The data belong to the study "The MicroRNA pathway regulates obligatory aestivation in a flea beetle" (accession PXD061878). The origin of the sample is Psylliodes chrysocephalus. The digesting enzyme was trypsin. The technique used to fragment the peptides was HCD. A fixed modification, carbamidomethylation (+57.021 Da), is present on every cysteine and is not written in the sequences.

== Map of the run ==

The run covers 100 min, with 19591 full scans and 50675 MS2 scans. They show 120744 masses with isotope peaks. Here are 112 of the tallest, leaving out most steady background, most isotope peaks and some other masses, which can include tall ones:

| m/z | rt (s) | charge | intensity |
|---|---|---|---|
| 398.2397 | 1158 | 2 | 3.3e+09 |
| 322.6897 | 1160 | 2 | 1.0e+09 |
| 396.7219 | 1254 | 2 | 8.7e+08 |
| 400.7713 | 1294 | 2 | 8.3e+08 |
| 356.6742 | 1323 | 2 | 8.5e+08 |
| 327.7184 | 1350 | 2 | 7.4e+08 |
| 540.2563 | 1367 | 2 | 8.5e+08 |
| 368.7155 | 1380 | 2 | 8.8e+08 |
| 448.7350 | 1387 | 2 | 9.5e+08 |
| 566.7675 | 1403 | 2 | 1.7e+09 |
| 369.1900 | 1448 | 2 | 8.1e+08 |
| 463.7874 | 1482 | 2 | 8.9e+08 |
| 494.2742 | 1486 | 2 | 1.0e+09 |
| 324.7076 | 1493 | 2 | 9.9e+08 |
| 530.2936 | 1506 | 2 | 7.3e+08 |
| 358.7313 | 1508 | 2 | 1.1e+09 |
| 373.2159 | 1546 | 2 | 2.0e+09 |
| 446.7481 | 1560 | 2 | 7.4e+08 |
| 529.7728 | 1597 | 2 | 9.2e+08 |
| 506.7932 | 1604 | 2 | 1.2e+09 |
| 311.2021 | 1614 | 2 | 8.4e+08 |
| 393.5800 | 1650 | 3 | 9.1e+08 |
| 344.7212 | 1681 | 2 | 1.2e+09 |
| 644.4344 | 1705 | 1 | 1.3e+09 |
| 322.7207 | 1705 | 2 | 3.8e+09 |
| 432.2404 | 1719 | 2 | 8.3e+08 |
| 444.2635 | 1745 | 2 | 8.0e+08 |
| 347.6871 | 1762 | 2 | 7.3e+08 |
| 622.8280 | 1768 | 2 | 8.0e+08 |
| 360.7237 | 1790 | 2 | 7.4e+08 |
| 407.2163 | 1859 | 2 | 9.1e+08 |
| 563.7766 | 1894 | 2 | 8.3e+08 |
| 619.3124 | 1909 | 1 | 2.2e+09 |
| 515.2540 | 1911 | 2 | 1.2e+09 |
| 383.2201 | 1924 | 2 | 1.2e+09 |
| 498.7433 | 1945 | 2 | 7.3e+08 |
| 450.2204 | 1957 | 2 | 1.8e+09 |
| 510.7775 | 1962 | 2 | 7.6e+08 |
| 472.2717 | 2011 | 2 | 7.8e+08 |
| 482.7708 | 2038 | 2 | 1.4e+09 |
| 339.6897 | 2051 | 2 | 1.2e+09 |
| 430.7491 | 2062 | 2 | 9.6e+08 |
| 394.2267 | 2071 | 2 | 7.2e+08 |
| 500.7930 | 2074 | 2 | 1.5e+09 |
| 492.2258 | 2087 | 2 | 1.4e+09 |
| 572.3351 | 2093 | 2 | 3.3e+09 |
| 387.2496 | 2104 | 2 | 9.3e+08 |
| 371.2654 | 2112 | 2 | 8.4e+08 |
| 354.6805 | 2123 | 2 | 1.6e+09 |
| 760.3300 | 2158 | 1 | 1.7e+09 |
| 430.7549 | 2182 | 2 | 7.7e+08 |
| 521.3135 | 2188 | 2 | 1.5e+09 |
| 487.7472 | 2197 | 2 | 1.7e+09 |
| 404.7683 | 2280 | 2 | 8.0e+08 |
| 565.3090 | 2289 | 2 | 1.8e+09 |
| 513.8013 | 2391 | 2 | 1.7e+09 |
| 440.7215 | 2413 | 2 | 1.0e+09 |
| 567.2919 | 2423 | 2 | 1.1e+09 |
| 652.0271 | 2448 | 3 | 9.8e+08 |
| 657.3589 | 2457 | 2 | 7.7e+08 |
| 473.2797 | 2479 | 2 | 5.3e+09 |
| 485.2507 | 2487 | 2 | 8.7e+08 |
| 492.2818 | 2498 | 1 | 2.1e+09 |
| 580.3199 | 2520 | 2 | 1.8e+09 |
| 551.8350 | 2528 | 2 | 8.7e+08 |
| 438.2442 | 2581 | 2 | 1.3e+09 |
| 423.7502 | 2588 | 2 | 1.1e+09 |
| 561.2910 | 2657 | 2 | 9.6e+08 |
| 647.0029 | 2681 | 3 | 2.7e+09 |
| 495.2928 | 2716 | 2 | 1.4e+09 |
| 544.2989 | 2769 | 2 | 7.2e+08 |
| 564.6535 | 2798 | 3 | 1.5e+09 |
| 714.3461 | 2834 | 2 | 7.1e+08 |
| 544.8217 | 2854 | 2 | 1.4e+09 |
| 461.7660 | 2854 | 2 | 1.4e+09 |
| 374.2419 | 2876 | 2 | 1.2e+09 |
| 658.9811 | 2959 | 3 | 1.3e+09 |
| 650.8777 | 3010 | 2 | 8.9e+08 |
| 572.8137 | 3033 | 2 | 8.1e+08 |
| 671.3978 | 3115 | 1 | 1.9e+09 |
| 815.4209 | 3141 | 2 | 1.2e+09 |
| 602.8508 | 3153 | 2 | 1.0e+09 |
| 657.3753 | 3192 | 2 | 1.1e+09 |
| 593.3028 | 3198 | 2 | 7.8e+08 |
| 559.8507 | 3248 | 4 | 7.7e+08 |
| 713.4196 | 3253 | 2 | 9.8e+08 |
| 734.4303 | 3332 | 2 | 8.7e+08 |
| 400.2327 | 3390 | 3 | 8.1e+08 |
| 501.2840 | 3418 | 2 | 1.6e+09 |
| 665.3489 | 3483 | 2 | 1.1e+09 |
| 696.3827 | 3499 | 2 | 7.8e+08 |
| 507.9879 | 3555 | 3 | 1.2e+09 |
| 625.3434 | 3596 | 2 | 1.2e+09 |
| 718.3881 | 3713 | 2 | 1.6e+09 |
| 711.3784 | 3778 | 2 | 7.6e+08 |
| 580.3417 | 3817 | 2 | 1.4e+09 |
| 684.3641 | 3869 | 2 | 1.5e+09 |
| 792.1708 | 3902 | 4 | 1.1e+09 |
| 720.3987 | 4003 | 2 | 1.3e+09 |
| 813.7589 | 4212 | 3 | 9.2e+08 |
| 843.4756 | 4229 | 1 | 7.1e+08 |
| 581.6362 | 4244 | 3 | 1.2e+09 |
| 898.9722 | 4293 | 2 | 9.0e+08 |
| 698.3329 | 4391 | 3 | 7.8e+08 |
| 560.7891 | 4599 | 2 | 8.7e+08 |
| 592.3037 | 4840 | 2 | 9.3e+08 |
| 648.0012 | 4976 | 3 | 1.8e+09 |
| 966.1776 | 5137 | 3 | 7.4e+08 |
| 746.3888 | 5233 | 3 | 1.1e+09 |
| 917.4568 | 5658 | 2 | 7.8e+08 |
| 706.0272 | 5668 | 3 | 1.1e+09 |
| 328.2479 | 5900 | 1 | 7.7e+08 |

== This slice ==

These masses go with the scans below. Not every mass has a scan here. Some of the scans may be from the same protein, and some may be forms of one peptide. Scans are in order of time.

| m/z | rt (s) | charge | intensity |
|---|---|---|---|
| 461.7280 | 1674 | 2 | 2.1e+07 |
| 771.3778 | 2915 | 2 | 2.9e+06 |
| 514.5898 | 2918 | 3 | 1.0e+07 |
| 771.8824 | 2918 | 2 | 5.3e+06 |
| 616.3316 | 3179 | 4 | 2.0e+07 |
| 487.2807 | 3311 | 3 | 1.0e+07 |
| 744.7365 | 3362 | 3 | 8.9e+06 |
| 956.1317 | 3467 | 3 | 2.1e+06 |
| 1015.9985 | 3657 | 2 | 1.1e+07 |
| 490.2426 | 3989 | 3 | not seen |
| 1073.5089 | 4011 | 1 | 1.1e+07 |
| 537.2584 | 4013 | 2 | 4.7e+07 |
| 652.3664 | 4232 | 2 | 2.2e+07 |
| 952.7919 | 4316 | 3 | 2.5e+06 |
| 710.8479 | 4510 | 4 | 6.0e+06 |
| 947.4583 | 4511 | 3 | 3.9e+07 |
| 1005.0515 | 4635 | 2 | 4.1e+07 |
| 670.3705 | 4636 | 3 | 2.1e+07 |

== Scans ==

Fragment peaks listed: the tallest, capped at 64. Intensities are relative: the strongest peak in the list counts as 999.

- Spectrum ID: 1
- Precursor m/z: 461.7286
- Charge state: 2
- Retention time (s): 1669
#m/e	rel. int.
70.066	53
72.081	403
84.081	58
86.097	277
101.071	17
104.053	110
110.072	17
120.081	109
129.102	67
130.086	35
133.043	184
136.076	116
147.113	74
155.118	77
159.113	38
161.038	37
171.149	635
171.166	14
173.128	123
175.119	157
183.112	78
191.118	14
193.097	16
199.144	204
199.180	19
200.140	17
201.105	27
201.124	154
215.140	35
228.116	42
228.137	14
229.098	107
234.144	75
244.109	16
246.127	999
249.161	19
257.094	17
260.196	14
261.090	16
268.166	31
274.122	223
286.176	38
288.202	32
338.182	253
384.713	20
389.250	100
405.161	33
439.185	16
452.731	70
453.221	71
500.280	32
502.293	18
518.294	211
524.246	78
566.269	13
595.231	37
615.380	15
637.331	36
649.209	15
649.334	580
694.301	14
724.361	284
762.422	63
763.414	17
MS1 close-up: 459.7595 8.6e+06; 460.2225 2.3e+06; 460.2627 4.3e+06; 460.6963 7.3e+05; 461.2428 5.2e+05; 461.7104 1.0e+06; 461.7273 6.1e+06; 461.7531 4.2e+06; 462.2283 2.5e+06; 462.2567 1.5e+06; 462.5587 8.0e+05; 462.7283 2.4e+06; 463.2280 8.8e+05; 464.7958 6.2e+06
Peak labels: y1+ +R at 175.119, y2+ +L at 288.202, y3+ +T at 389.250, y4+ +E at 518.294, y5+ +M at 649.334, y6+ +L at 762.422, b2+ +CL at 274.122, b3+ +M at 405.161, y4-H2O+ at 500.280, a1+ at 133.043, a2+ at 246.127, int(TL) at 215.140, int(ME) at 261.090, immonium L/I at 86.097, immonium M at 104.053
Suggested sequence: CLMETLR [99%]
Apparently also in the isolation window: VVSLADYR, charge 2, m/z 461.75; its peaks: b2+ at 199.144, b3+ at 286.176, y2+ at 338.182, y4+ at 524.246, y5+ at 637.331, y6+ at 724.361

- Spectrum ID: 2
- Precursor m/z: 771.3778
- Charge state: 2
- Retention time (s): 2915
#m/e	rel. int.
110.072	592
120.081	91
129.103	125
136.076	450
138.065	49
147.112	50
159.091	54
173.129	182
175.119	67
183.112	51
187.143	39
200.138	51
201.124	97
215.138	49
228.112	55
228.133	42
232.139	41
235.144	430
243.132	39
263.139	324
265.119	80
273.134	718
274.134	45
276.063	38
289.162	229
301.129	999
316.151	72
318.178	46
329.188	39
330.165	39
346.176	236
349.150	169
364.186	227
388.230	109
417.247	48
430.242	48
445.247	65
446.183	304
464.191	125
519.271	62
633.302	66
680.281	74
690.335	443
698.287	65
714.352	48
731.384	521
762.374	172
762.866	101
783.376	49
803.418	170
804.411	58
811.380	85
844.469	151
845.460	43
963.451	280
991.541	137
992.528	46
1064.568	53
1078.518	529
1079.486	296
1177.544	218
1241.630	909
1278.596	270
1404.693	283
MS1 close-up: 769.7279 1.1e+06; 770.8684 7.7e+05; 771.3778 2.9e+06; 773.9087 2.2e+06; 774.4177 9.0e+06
Peak labels: y1+ +R at 175.119, y3+ +GP at 329.188, y7+ at 731.384, y8+ +I at 844.469, y9+ +F at 991.541, y11+ +YS at 1241.630, y12+ +Y at 1404.693, b2+ +HY at 301.129, b3+ +Y at 464.191, b5+ +SF at 698.287, b6+ +I at 811.380, y7-NH3+ at 714.352, b3-H2O+ at 446.183, b5-H2O+ at 680.281, a2+ at 273.134, a6+ at 783.376, prec-H2O++ at 762.374, prec-NH3++ at 762.866, int(SFIP) at 445.247, immonium H at 110.072, immonium F at 120.081, immonium Y at 136.076
Suggested sequence: HYYSFIPFSAGPR [99%]

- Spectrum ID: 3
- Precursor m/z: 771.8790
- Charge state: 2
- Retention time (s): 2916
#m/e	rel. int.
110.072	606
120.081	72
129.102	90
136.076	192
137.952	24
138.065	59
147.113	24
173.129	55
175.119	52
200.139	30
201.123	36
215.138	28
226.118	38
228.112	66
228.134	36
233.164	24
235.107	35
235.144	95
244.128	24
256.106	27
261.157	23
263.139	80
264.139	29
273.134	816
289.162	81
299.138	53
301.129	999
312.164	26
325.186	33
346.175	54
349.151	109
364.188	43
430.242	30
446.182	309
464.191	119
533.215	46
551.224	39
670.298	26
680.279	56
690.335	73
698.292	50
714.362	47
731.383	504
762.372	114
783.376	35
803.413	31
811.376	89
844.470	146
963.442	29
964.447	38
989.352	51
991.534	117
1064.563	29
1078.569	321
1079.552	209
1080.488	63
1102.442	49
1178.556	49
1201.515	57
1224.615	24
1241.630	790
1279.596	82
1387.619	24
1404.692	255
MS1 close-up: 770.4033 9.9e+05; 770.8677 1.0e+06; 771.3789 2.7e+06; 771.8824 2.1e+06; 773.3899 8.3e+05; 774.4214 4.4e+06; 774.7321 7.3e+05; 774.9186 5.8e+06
Peak labels: y1+ +R at 175.119, y7+ at 731.383, y8+ +I at 844.470, y9+ +F at 991.534, y10+ +S at 1078.569, y11+ +Y at 1241.630, y12+ +Y at 1404.692, b2+ +HY at 301.129, b3+ +Y at 464.191, b4+ +S at 551.224, b5+ +F at 698.292, b6+ +I at 811.376, y3-NH3+ at 312.164, y7-NH3+ at 714.362, b3-H2O+ at 446.182, b4-H2O+ at 533.215, b5-H2O+ at 680.279, a2+ at 273.134, a5+ at 670.298, a6+ at 783.376, prec-H2O++ at 762.372, int(AGP) at 226.118, int(SF) at 235.107, immonium H at 110.072, immonium F at 120.081, immonium Y at 136.076
Suggested sequence: HYYSFIPFSAGPR picked at isotope +1 [99%]

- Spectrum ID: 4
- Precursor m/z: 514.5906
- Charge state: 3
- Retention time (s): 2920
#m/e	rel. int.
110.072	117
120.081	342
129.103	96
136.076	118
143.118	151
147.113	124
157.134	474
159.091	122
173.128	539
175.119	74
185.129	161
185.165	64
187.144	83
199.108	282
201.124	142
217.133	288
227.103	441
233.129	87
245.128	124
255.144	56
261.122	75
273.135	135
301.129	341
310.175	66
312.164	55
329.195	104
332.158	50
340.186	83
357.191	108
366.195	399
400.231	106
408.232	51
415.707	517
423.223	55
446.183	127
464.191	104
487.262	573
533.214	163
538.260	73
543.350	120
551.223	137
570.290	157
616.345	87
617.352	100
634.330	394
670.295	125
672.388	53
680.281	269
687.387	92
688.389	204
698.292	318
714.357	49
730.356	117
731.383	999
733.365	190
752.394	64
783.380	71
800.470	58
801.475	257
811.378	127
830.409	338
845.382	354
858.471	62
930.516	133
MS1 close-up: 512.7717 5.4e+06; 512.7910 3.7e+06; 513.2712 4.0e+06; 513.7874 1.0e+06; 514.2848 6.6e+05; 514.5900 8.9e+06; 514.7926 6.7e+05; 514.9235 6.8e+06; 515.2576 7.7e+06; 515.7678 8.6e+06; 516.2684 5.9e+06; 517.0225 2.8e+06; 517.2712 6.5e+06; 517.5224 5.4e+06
Same neutral mass as scan 2, at another charge and at about the same time. The peaks in common include scan 2's b2+, b3+, b5+, b6+, y1+, y3+ and y7+.
Peak labels: y1+ +R at 175.119, y3+ +GP at 329.195, y4+ +A at 400.231, y5+ +S at 487.262, y6+ +F at 634.330, y7+ +P at 731.383, y7++ at 366.195, b2+ +HY at 301.129, b3+ +Y at 464.191, b4+ +S at 551.223, b5+ +F at 698.292, b6+ +I at 811.378, y2-NH3+ at 255.144, y3-NH3+ at 312.164, y7-NH3+ at 714.357, y7-H2O++ at 357.191, b3-H2O+ at 446.183, b4-H2O+ at 533.214, b5-H2O+ at 680.281, a2+ at 273.135, a5+ at 670.295, a6+ at 783.380, int(PF-CO) at 217.133, int(PF) at 245.128, int(PFS) at 332.158, immonium H at 110.072, immonium F at 120.081, immonium Y at 136.076
Suggested sequence: HYYSFIPFSAGPR [99%]

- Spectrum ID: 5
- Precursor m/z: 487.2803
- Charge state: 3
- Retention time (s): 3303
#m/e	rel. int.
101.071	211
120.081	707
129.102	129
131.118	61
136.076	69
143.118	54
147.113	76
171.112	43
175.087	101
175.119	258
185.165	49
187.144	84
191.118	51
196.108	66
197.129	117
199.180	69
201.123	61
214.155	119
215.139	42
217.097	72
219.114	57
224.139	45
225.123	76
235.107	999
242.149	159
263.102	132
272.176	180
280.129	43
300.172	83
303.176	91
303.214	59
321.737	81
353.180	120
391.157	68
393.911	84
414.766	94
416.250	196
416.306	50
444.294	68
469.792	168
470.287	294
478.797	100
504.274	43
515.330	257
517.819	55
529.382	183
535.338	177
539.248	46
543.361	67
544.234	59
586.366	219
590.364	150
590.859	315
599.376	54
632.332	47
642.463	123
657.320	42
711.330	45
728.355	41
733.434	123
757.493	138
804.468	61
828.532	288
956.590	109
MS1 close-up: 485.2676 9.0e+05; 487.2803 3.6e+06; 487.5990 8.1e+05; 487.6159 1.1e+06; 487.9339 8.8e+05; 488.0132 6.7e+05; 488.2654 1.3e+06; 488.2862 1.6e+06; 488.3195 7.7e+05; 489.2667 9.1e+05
Peak labels: y1+ +R at 175.119, y2+ +K at 303.214, y4+ +IL at 529.382, y5+ +I at 642.463, y5++ at 321.737, y6+ +D at 757.493, y7+ +A at 828.532, y7++ at 414.766, y8+ +Q at 956.590, y8++ at 478.797, y9++ +L at 535.338, y10++ +Q at 599.376, b2+ +DF at 263.102, b3+ +Q at 391.157, y8-H2O++ at 469.792, y8-NH3++ at 470.287, y10-H2O++ at 590.364, y10-NH3++ at 590.859, a2+ at 235.107, int(QL-CO) at 214.155, int(QL) at 242.149, immonium Q at 101.071, immonium F at 120.081
Suggested sequence: DFQLQADIILKR [99%]
Apparently also in the isolation window: NTQEALAFAVLQR, charge 3, m/z 487.60; its peaks: y2+ at 303.176, y4+ at 515.330, b5+ at 544.234, y5+ at 586.366, b6+ at 657.320, b7+ at 728.355, y6+ at 733.434, y7+ at 804.468

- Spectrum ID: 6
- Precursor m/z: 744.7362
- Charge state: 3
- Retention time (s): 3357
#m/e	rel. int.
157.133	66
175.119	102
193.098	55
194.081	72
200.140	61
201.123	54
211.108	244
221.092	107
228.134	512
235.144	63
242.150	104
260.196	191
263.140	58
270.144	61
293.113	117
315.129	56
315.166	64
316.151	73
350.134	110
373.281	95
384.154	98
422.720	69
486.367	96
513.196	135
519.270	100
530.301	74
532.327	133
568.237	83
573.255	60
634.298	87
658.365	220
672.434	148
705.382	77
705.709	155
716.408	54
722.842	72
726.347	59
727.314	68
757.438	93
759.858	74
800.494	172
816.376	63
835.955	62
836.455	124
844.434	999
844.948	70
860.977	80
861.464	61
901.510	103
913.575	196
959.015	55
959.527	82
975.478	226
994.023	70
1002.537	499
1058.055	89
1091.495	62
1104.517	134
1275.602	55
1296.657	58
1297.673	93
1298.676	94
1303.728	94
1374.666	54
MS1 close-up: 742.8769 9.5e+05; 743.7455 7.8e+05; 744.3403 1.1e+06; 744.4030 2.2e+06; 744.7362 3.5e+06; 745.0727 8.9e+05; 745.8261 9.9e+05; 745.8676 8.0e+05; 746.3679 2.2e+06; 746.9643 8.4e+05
Peak labels: y2+ +LK at 260.196, y3+ +I at 373.281, y4+ +I at 486.367, y6+ +AD at 672.434, y7+ +Q at 800.494, y8+ +L at 913.575, y11+ +DFQ at 1303.728, y12++ +K at 716.408, y14++ +QE at 844.948, y15++ +I at 901.510, y16++ +D at 959.015, y17++ +S at 1002.537, b2+ +VQ at 228.134, b3+ +S at 315.166, y14-H2O++ at 835.955, y14-NH3++ at 836.455, y17-NH3++ at 994.023, y18-NH3++ at 1058.055, b2-NH3+ at 211.108, a2+ at 200.140, int(QAD) at 315.129, int(SDI) at 316.151
Suggested sequence: VQSDIQEKDFQLQADIILK picked at isotope +1 [99%]

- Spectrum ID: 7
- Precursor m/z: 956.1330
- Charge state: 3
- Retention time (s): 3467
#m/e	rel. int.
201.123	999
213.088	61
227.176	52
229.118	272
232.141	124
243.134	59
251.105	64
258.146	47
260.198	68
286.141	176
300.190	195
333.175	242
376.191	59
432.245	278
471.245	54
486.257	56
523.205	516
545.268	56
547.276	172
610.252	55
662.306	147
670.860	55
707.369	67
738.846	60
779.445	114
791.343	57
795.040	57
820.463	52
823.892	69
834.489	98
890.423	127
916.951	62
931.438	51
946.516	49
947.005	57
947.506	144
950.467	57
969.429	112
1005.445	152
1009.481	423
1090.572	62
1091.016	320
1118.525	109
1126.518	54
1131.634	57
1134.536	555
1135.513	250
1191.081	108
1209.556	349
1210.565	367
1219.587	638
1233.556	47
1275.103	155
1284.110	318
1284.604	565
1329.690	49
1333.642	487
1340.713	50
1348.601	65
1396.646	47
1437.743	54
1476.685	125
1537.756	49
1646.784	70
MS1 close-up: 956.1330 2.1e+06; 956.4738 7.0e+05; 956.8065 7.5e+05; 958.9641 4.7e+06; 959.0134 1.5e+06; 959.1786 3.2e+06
Peak labels: y3+ +GEK at 333.175, y4+ +V at 432.245, y5+ +D at 547.276, y6+ +D at 662.306, y7+ +E at 791.343, y8+ +V at 890.423, y9+ +D at 1005.445, y10+ +L at 1118.525, y11+ +D at 1233.556, y12+ +D at 1348.601, y13+ +K at 1476.685, y13++ at 738.846, y15+ +GL at 1646.784, y15++ at 823.892, y17++ +SV at 916.951, y19++ +GQ at 1009.481, y20++ +Y at 1091.016, y21++ +S at 1134.536, y22++ +L at 1191.081, y23++ +G at 1219.587, y24++ +E at 1284.110, y25++ +V at 1333.642, b2+ +TV at 201.123, b3+ +V at 300.190, b5+ +EG at 486.257, y2-H2O+ at 258.146, y23-H2O++ at 1210.565, y24-H2O++ at 1275.103, b23-NH3++ at 1209.556, prec-NH3+++ at 950.467, int(VE) at 229.118, int(SY) at 251.105, int(VEG) at 286.141, y24++ 13C at 1284.604
Suggested sequence: TVVEGLSYGQSVGLKDDLDVEDDVGEK [99%]

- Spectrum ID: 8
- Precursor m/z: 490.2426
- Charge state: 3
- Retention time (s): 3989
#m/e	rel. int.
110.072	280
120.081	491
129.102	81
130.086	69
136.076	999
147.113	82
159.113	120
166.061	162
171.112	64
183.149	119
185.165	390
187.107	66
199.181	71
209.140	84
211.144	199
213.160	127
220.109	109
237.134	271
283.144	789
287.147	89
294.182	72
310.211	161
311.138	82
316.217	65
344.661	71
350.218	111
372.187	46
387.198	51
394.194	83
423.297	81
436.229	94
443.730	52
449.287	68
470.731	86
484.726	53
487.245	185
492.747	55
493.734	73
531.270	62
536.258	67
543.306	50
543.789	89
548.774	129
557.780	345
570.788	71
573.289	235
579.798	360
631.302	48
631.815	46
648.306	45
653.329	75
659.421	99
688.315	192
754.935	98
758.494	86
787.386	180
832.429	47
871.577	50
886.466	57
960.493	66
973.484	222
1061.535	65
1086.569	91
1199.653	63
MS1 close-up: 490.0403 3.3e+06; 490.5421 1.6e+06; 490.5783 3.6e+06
Peak labels: none made
Suggested sequence: none found
Part of the spectrum fits: VIVHPLVLLSVVDHFNR, charge 4, m/z 490.04; its peaks: b2+ at 213.160, y3+ at 436.229, b4+ at 449.287, y4+ at 573.289, b6+ at 659.421, y5+ at 688.315, b7+ at 758.494, y6+ at 787.386, b8+ at 871.577, y8+ at 973.484, y9+ at 1086.569, y10+ at 1199.653

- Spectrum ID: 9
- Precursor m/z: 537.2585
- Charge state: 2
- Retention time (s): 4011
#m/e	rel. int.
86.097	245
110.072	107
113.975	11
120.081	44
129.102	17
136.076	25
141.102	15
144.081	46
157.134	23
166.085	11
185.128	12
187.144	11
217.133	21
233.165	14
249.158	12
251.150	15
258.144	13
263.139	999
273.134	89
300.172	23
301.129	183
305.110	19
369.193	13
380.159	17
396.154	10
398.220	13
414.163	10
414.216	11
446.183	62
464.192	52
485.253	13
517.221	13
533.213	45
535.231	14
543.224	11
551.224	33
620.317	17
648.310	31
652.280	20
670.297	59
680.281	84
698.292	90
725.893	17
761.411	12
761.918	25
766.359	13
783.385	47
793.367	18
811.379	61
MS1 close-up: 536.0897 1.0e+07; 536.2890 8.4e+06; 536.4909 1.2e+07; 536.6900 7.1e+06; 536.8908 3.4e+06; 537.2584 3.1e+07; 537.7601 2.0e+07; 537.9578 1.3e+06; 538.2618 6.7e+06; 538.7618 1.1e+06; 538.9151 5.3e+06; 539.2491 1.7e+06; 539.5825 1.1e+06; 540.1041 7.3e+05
Relative to scan 2, the neutral mass is about 468.24 Da lighter. Recurring here: that scan's b2+, b3+, b5+ and b6+. Moved by the same mass: scan 2's y7+ to 263.139 (y2+ here).
Peak labels: y1+ +F at 166.085, y2+ +P at 263.139, b2+ +HY at 301.129, b3+ +Y at 464.192, b4+ +S at 551.224, b5+ +F at 698.292, b6+ +I at 811.379, b3-H2O+ at 446.183, b4-H2O+ at 533.213, b5-H2O+ at 680.281, b6-H2O+ at 793.367, a2+ at 273.134, a5+ at 670.297, a6+ at 783.385, int(YYS-H2O) at 396.154, int(YYS) at 414.163, immonium L/I at 86.097, immonium H at 110.072, immonium F at 120.081, immonium Y at 136.076
Suggested sequence: HYYSFIPF [99%]

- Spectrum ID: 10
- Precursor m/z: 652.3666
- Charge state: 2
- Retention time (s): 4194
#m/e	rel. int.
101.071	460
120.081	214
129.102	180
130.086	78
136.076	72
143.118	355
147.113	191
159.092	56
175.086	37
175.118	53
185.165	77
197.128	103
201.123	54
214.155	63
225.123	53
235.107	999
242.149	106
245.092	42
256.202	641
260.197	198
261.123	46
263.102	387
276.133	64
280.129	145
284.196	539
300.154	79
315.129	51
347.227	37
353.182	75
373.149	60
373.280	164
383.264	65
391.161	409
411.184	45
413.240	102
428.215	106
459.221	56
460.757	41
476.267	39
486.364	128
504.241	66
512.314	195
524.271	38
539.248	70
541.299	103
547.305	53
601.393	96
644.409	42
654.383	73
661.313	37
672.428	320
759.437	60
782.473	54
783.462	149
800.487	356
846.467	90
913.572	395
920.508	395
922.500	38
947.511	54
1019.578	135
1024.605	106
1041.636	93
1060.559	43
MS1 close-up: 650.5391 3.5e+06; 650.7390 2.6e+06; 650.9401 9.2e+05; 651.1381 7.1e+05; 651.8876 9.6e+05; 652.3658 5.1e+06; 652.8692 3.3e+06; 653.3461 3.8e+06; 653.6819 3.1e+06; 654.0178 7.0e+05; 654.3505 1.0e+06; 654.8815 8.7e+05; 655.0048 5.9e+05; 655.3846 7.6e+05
Relative to scan 5, the neutral mass is about 156.10 Da lighter. Recurring here: scan 5's b2+ and b3+. Shifted by that mass: scan 5's y2+ to 147.113 (y1+ here), y4+ to 373.280 (y3+ here), y5+ to 486.364 (y4+ here), y6+ to 601.393 (y5+ here), y7+ to 672.428 (y6+ here).
Peak labels: y1+ +K at 147.113, y2+ +L at 260.197, y3+ +I at 373.280, y4+ +I at 486.364, y5+ +D at 601.393, y6+ +A at 672.428, y7+ +Q at 800.487, y8+ +L at 913.572, y9+ +Q at 1041.636, b2+ +DF at 263.102, b3+ +Q at 391.161, b4+ +L at 504.241, y1-H2O+ at 129.102, y1-NH3+ at 130.086, y7-H2O+ at 782.473, y7-NH3+ at 783.462, y9-NH3+ at 1024.605, y9-H2O++ at 512.314, b2-H2O+ at 245.092, b3-H2O+ at 373.149, a2+ at 235.107, int(QL-CO) at 214.155, int(QL) at 242.149, int(FQ) at 276.133, int(ADI) at 300.154, int(QAD) at 315.129, int(ADII) at 413.240, int(LQAD) at 428.215, immonium Q at 101.071, immonium F at 120.081
Suggested sequence: DFQLQADIILK [99%]

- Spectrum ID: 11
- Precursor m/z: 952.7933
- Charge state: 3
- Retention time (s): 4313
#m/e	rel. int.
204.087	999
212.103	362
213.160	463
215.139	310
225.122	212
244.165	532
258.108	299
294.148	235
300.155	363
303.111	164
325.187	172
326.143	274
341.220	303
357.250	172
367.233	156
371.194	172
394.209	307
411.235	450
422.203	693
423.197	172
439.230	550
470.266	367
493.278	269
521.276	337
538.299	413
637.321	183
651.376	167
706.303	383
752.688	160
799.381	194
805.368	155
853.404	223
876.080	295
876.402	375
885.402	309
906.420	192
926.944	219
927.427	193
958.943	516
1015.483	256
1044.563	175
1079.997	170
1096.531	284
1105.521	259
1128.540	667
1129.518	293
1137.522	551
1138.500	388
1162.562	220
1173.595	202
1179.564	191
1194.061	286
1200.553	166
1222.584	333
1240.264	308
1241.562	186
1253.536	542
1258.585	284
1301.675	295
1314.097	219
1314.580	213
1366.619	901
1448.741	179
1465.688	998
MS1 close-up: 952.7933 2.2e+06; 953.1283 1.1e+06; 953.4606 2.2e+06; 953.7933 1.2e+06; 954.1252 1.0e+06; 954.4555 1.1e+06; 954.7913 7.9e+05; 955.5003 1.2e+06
Peak labels: y2+ +M[Oxidation]K at 294.148, y3+ +E at 423.197, y5+ +TL at 637.321, y14++ at 799.381, y16++ +GD at 885.402, y17++ +F at 958.943, y18++ +I at 1015.483, y19++ +E at 1079.997, y20++ +D at 1137.522, y21++ +I at 1194.061, y22++ +E at 1258.585, b2+ +VI at 213.160, b3+ +Q at 341.220, b4+ +E at 470.266, y7-H2O+ at 805.368, y11-NH3+ at 1222.584, y16-CH4SO++ at 853.404, y16-H2O++ at 876.402, y17-CH4SO++ at 926.944, y20-CH4SO++ at 1105.521, y23-NH3++ at 1314.097, int(IQE) at 371.194
Suggested sequence: VIQEIDEIFGDSDRPATFADTLEM[Oxidation]K [99%]

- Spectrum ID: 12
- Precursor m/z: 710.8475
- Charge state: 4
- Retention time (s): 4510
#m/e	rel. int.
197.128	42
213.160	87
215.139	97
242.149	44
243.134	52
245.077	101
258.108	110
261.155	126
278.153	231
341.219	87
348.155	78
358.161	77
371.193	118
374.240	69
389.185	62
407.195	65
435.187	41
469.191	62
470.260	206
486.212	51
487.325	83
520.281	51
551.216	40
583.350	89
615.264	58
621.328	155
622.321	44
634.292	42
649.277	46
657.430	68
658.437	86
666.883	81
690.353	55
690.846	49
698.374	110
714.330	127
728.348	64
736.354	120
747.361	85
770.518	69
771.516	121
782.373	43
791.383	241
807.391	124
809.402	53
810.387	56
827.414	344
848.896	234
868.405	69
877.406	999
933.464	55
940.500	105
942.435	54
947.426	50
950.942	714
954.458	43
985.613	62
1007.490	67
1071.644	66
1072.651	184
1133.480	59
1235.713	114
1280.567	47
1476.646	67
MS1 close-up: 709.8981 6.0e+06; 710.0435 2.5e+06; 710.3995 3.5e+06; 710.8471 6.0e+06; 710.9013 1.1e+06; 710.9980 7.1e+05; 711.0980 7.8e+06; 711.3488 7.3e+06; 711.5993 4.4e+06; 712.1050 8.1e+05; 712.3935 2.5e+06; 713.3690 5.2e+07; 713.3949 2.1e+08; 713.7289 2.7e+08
Relative to scan 11, this peptide measures about 16.00 Da lighter. Shared peaks include scan 11's b2+, b3+ and b4+. Moved by the same mass, divided by the ion's charge: scan 11's y2+ to 278.153, y3+ to 407.195, y5+ to 621.328, y14++ to 791.383, y16++ to 877.406.
Peak labels: y2+ +MK at 278.153, y3+ +E at 407.195, y4+ +L at 520.281, y5+ +T at 621.328, y6+ +D at 736.354, y7+ +A at 807.391, y8+ +F at 954.458, y12++ at 690.353, y14++ +SD at 791.383, y15++ +D at 848.896, y16++ +G at 877.406, y17++ +F at 950.942, y17+++ at 634.292, y18++ +I at 1007.490, b2+ +VI at 213.160, b3+ +Q at 341.219, b4+ +E at 470.260, b5+ +I at 583.350, b6+ +D at 698.374, b7+ +E at 827.414, b8+ +I at 940.500, y3-H2O+ at 389.185, y14-H2O++ at 782.373, y16-H2O++ at 868.405, y17-NH3++ at 942.435, b7-NH3+ at 810.387, int(TL-H2O) at 197.128, int(TL) at 215.139, int(IQ) at 242.149, int(EI) at 243.134, int(DE) at 245.077, int(QE) at 258.108, int(EID) at 358.161, int(IQE) at 371.193, int(TFAD) at 435.187
Suggested sequence: VIQEIDEIFGDSDRPATFADTLEMK [99%]

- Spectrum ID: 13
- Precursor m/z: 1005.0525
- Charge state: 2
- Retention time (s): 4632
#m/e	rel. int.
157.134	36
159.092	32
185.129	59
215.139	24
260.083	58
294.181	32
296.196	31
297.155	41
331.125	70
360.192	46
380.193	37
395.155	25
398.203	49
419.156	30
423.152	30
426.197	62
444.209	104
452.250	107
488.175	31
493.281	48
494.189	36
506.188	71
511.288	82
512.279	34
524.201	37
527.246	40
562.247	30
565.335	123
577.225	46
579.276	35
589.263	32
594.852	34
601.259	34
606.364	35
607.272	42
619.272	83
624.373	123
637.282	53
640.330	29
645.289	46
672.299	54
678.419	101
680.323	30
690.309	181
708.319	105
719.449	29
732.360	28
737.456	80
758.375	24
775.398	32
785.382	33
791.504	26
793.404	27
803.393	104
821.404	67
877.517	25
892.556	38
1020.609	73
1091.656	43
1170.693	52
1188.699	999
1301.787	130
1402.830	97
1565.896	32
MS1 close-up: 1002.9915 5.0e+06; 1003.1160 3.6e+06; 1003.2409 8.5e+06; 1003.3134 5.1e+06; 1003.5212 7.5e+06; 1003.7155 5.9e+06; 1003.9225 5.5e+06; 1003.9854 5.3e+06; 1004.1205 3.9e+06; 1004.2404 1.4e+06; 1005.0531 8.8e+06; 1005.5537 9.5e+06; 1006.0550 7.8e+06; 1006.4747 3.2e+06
Peak labels: y2+ +FK at 294.181, y4+ +GT at 452.250, y5+ +I at 565.335, y6+ +I at 678.419, y7+ +I at 791.504, y8+ +T at 892.556, y10+ +GA at 1020.609, y11+ +A at 1091.656, y12+ +P at 1188.699, y12++ at 594.852, y13+ +L at 1301.787, y14+ +T at 1402.830, y15+ +Y at 1565.896, b2+ +LA at 185.129, b5+ +SGD at 444.209, b6+ +Y at 607.272, b7+ +T at 708.319, b8+ +L at 821.404, y12-H2O+ at 1170.693, b5-H2O+ at 426.197, b6-H2O+ at 589.263, b7-H2O+ at 690.309, b8-H2O+ at 803.393, a2+ at 157.134, a6+ at 579.276, a7+ at 680.323, a8+ at 793.404, int(TL) at 215.139, int(PAGA) at 297.155, int(ASGD) at 331.125, int(PAGAT) at 398.203, int(SGDY) at 423.152, int(PAGATI) at 511.288
Suggested sequence: LASGDYTLPAGATIIIGTFK [99%]

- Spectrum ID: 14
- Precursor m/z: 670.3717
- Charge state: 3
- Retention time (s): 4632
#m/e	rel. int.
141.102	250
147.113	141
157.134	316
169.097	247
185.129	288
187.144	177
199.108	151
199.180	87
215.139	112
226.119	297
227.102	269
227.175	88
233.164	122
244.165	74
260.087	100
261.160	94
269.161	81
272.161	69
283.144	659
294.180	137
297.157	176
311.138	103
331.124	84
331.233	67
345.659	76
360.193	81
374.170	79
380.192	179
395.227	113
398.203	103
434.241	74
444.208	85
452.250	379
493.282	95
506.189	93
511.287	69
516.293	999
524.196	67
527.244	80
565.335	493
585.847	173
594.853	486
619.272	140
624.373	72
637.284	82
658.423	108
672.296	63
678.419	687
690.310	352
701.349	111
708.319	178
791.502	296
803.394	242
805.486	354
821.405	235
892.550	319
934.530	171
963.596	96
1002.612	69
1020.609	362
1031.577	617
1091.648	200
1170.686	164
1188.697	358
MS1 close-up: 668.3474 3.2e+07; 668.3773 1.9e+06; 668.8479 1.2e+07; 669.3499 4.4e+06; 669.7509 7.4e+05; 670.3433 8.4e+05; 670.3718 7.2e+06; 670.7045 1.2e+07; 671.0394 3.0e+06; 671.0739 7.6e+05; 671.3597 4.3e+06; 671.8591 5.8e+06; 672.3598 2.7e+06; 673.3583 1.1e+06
The same neutral mass as scan 13, in a different charge state and at about the same time. Shared peaks include scan 13's y5+, y6+, y7+, y8+, y10+, y11+, y12+ and y12++.
Peak labels: y1+ +K at 147.113, y2+ +F at 294.180, y3+ +T at 395.227, y4+ +G at 452.250, y5+ +I at 565.335, y6+ +I at 678.419, y7+ +I at 791.502, y8+ +T at 892.550, y9+ +A at 963.596, y10+ +G at 1020.609, y11+ +A at 1091.648, y12+ +P at 1188.697, y12++ at 594.853, b2+ +LA at 185.129, b3+ +S at 272.161, b5+ +GD at 444.208, b7+ +YT at 708.319, b8+ +L at 821.405, y4-H2O+ at 434.241, y12-H2O+ at 1170.686, y12-H2O++ at 585.847, b7-H2O+ at 690.310, b8-H2O+ at 803.394, a2+ at 157.134, a3+ at 244.165, int(PA-CO) at 141.102, int(PA) at 169.097, int(TL-CO) at 187.144, int(II-CO) at 199.180, int(TL) at 215.139, int(PAG) at 226.119, int(II) at 227.175, int(SGD) at 260.087, int(PAGA) at 297.157, int(ASGD) at 331.124, int(PAGAT) at 398.203, int(PAGATI) at 511.287
Suggested sequence: LASGDYTLPAGATIIIGTFK [99%]
Apparently also in the isolation window: YFPEFVLDLAK, charge 2, m/z 671.36; its peaks: b2+ at 311.138, y3+ at 331.233, y7+ at 805.486, y8+ at 934.530, y9+ at 1031.577

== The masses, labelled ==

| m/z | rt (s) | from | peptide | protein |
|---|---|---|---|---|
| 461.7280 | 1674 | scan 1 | CLMETLR | Cytochrome P450 (A0A9P0CLY5) |
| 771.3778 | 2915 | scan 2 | HYYSFIPFSAGPR | Cytochrome P450 (A0A9P0CLY5) |
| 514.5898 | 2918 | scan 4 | HYYSFIPFSAGPR | Cytochrome P450 (A0A9P0CLY5) |
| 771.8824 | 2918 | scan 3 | HYYSFIPFSAGPR picked at isotope +1 | Cytochrome P450 (A0A9P0CLY5) |
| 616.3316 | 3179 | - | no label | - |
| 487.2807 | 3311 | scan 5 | DFQLQADIILKR | Cytochrome P450 (A0A9P0CLY5) |
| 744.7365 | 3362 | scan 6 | VQSDIQEKDFQLQADIILK picked at isotope +1 | Cytochrome P450 (A0A9P0CLY5) |
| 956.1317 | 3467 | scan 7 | TVVEGLSYGQSVGLKDDLDVEDDVGEK | Cytochrome P450 (A0A9P0CLY5) |
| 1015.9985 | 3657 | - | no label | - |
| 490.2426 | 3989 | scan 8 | no label | - |
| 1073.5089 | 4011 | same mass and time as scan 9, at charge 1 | HYYSFIPF | Cytochrome P450 (A0A9P0CLY5) |
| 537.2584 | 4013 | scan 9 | HYYSFIPF | Cytochrome P450 (A0A9P0CLY5) |
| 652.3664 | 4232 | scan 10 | DFQLQADIILK | Cytochrome P450 (A0A9P0CLY5) |
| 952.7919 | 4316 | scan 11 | VIQEIDEIFGDSDRPATFADTLEM[Oxidation]K | Cytochrome P450 (A0A9P0CLY5) |
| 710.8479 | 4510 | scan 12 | VIQEIDEIFGDSDRPATFADTLEMK | Cytochrome P450 (A0A9P0CLY5) |
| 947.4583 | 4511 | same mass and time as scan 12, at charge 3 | VIQEIDEIFGDSDRPATFADTLEMK | Cytochrome P450 (A0A9P0CLY5) |
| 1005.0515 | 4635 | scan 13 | LASGDYTLPAGATIIIGTFK | Cytochrome P450 (A0A9P0CLY5) |
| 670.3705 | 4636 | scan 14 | LASGDYTLPAGATIIIGTFK | Cytochrome P450 (A0A9P0CLY5) |

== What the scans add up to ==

- Scans 1, 2, 3, 4, 5, 6, 7, 9, 10, 11, 12, 13 and 14: 9 peptides of Cytochrome P450 (PSYICH_LOCUS5171, A0A9P0CLY5). These scans cover residues 302-328, 388-412, 417-423, 441-460, 488-500 and 525-544 of its 561 residues.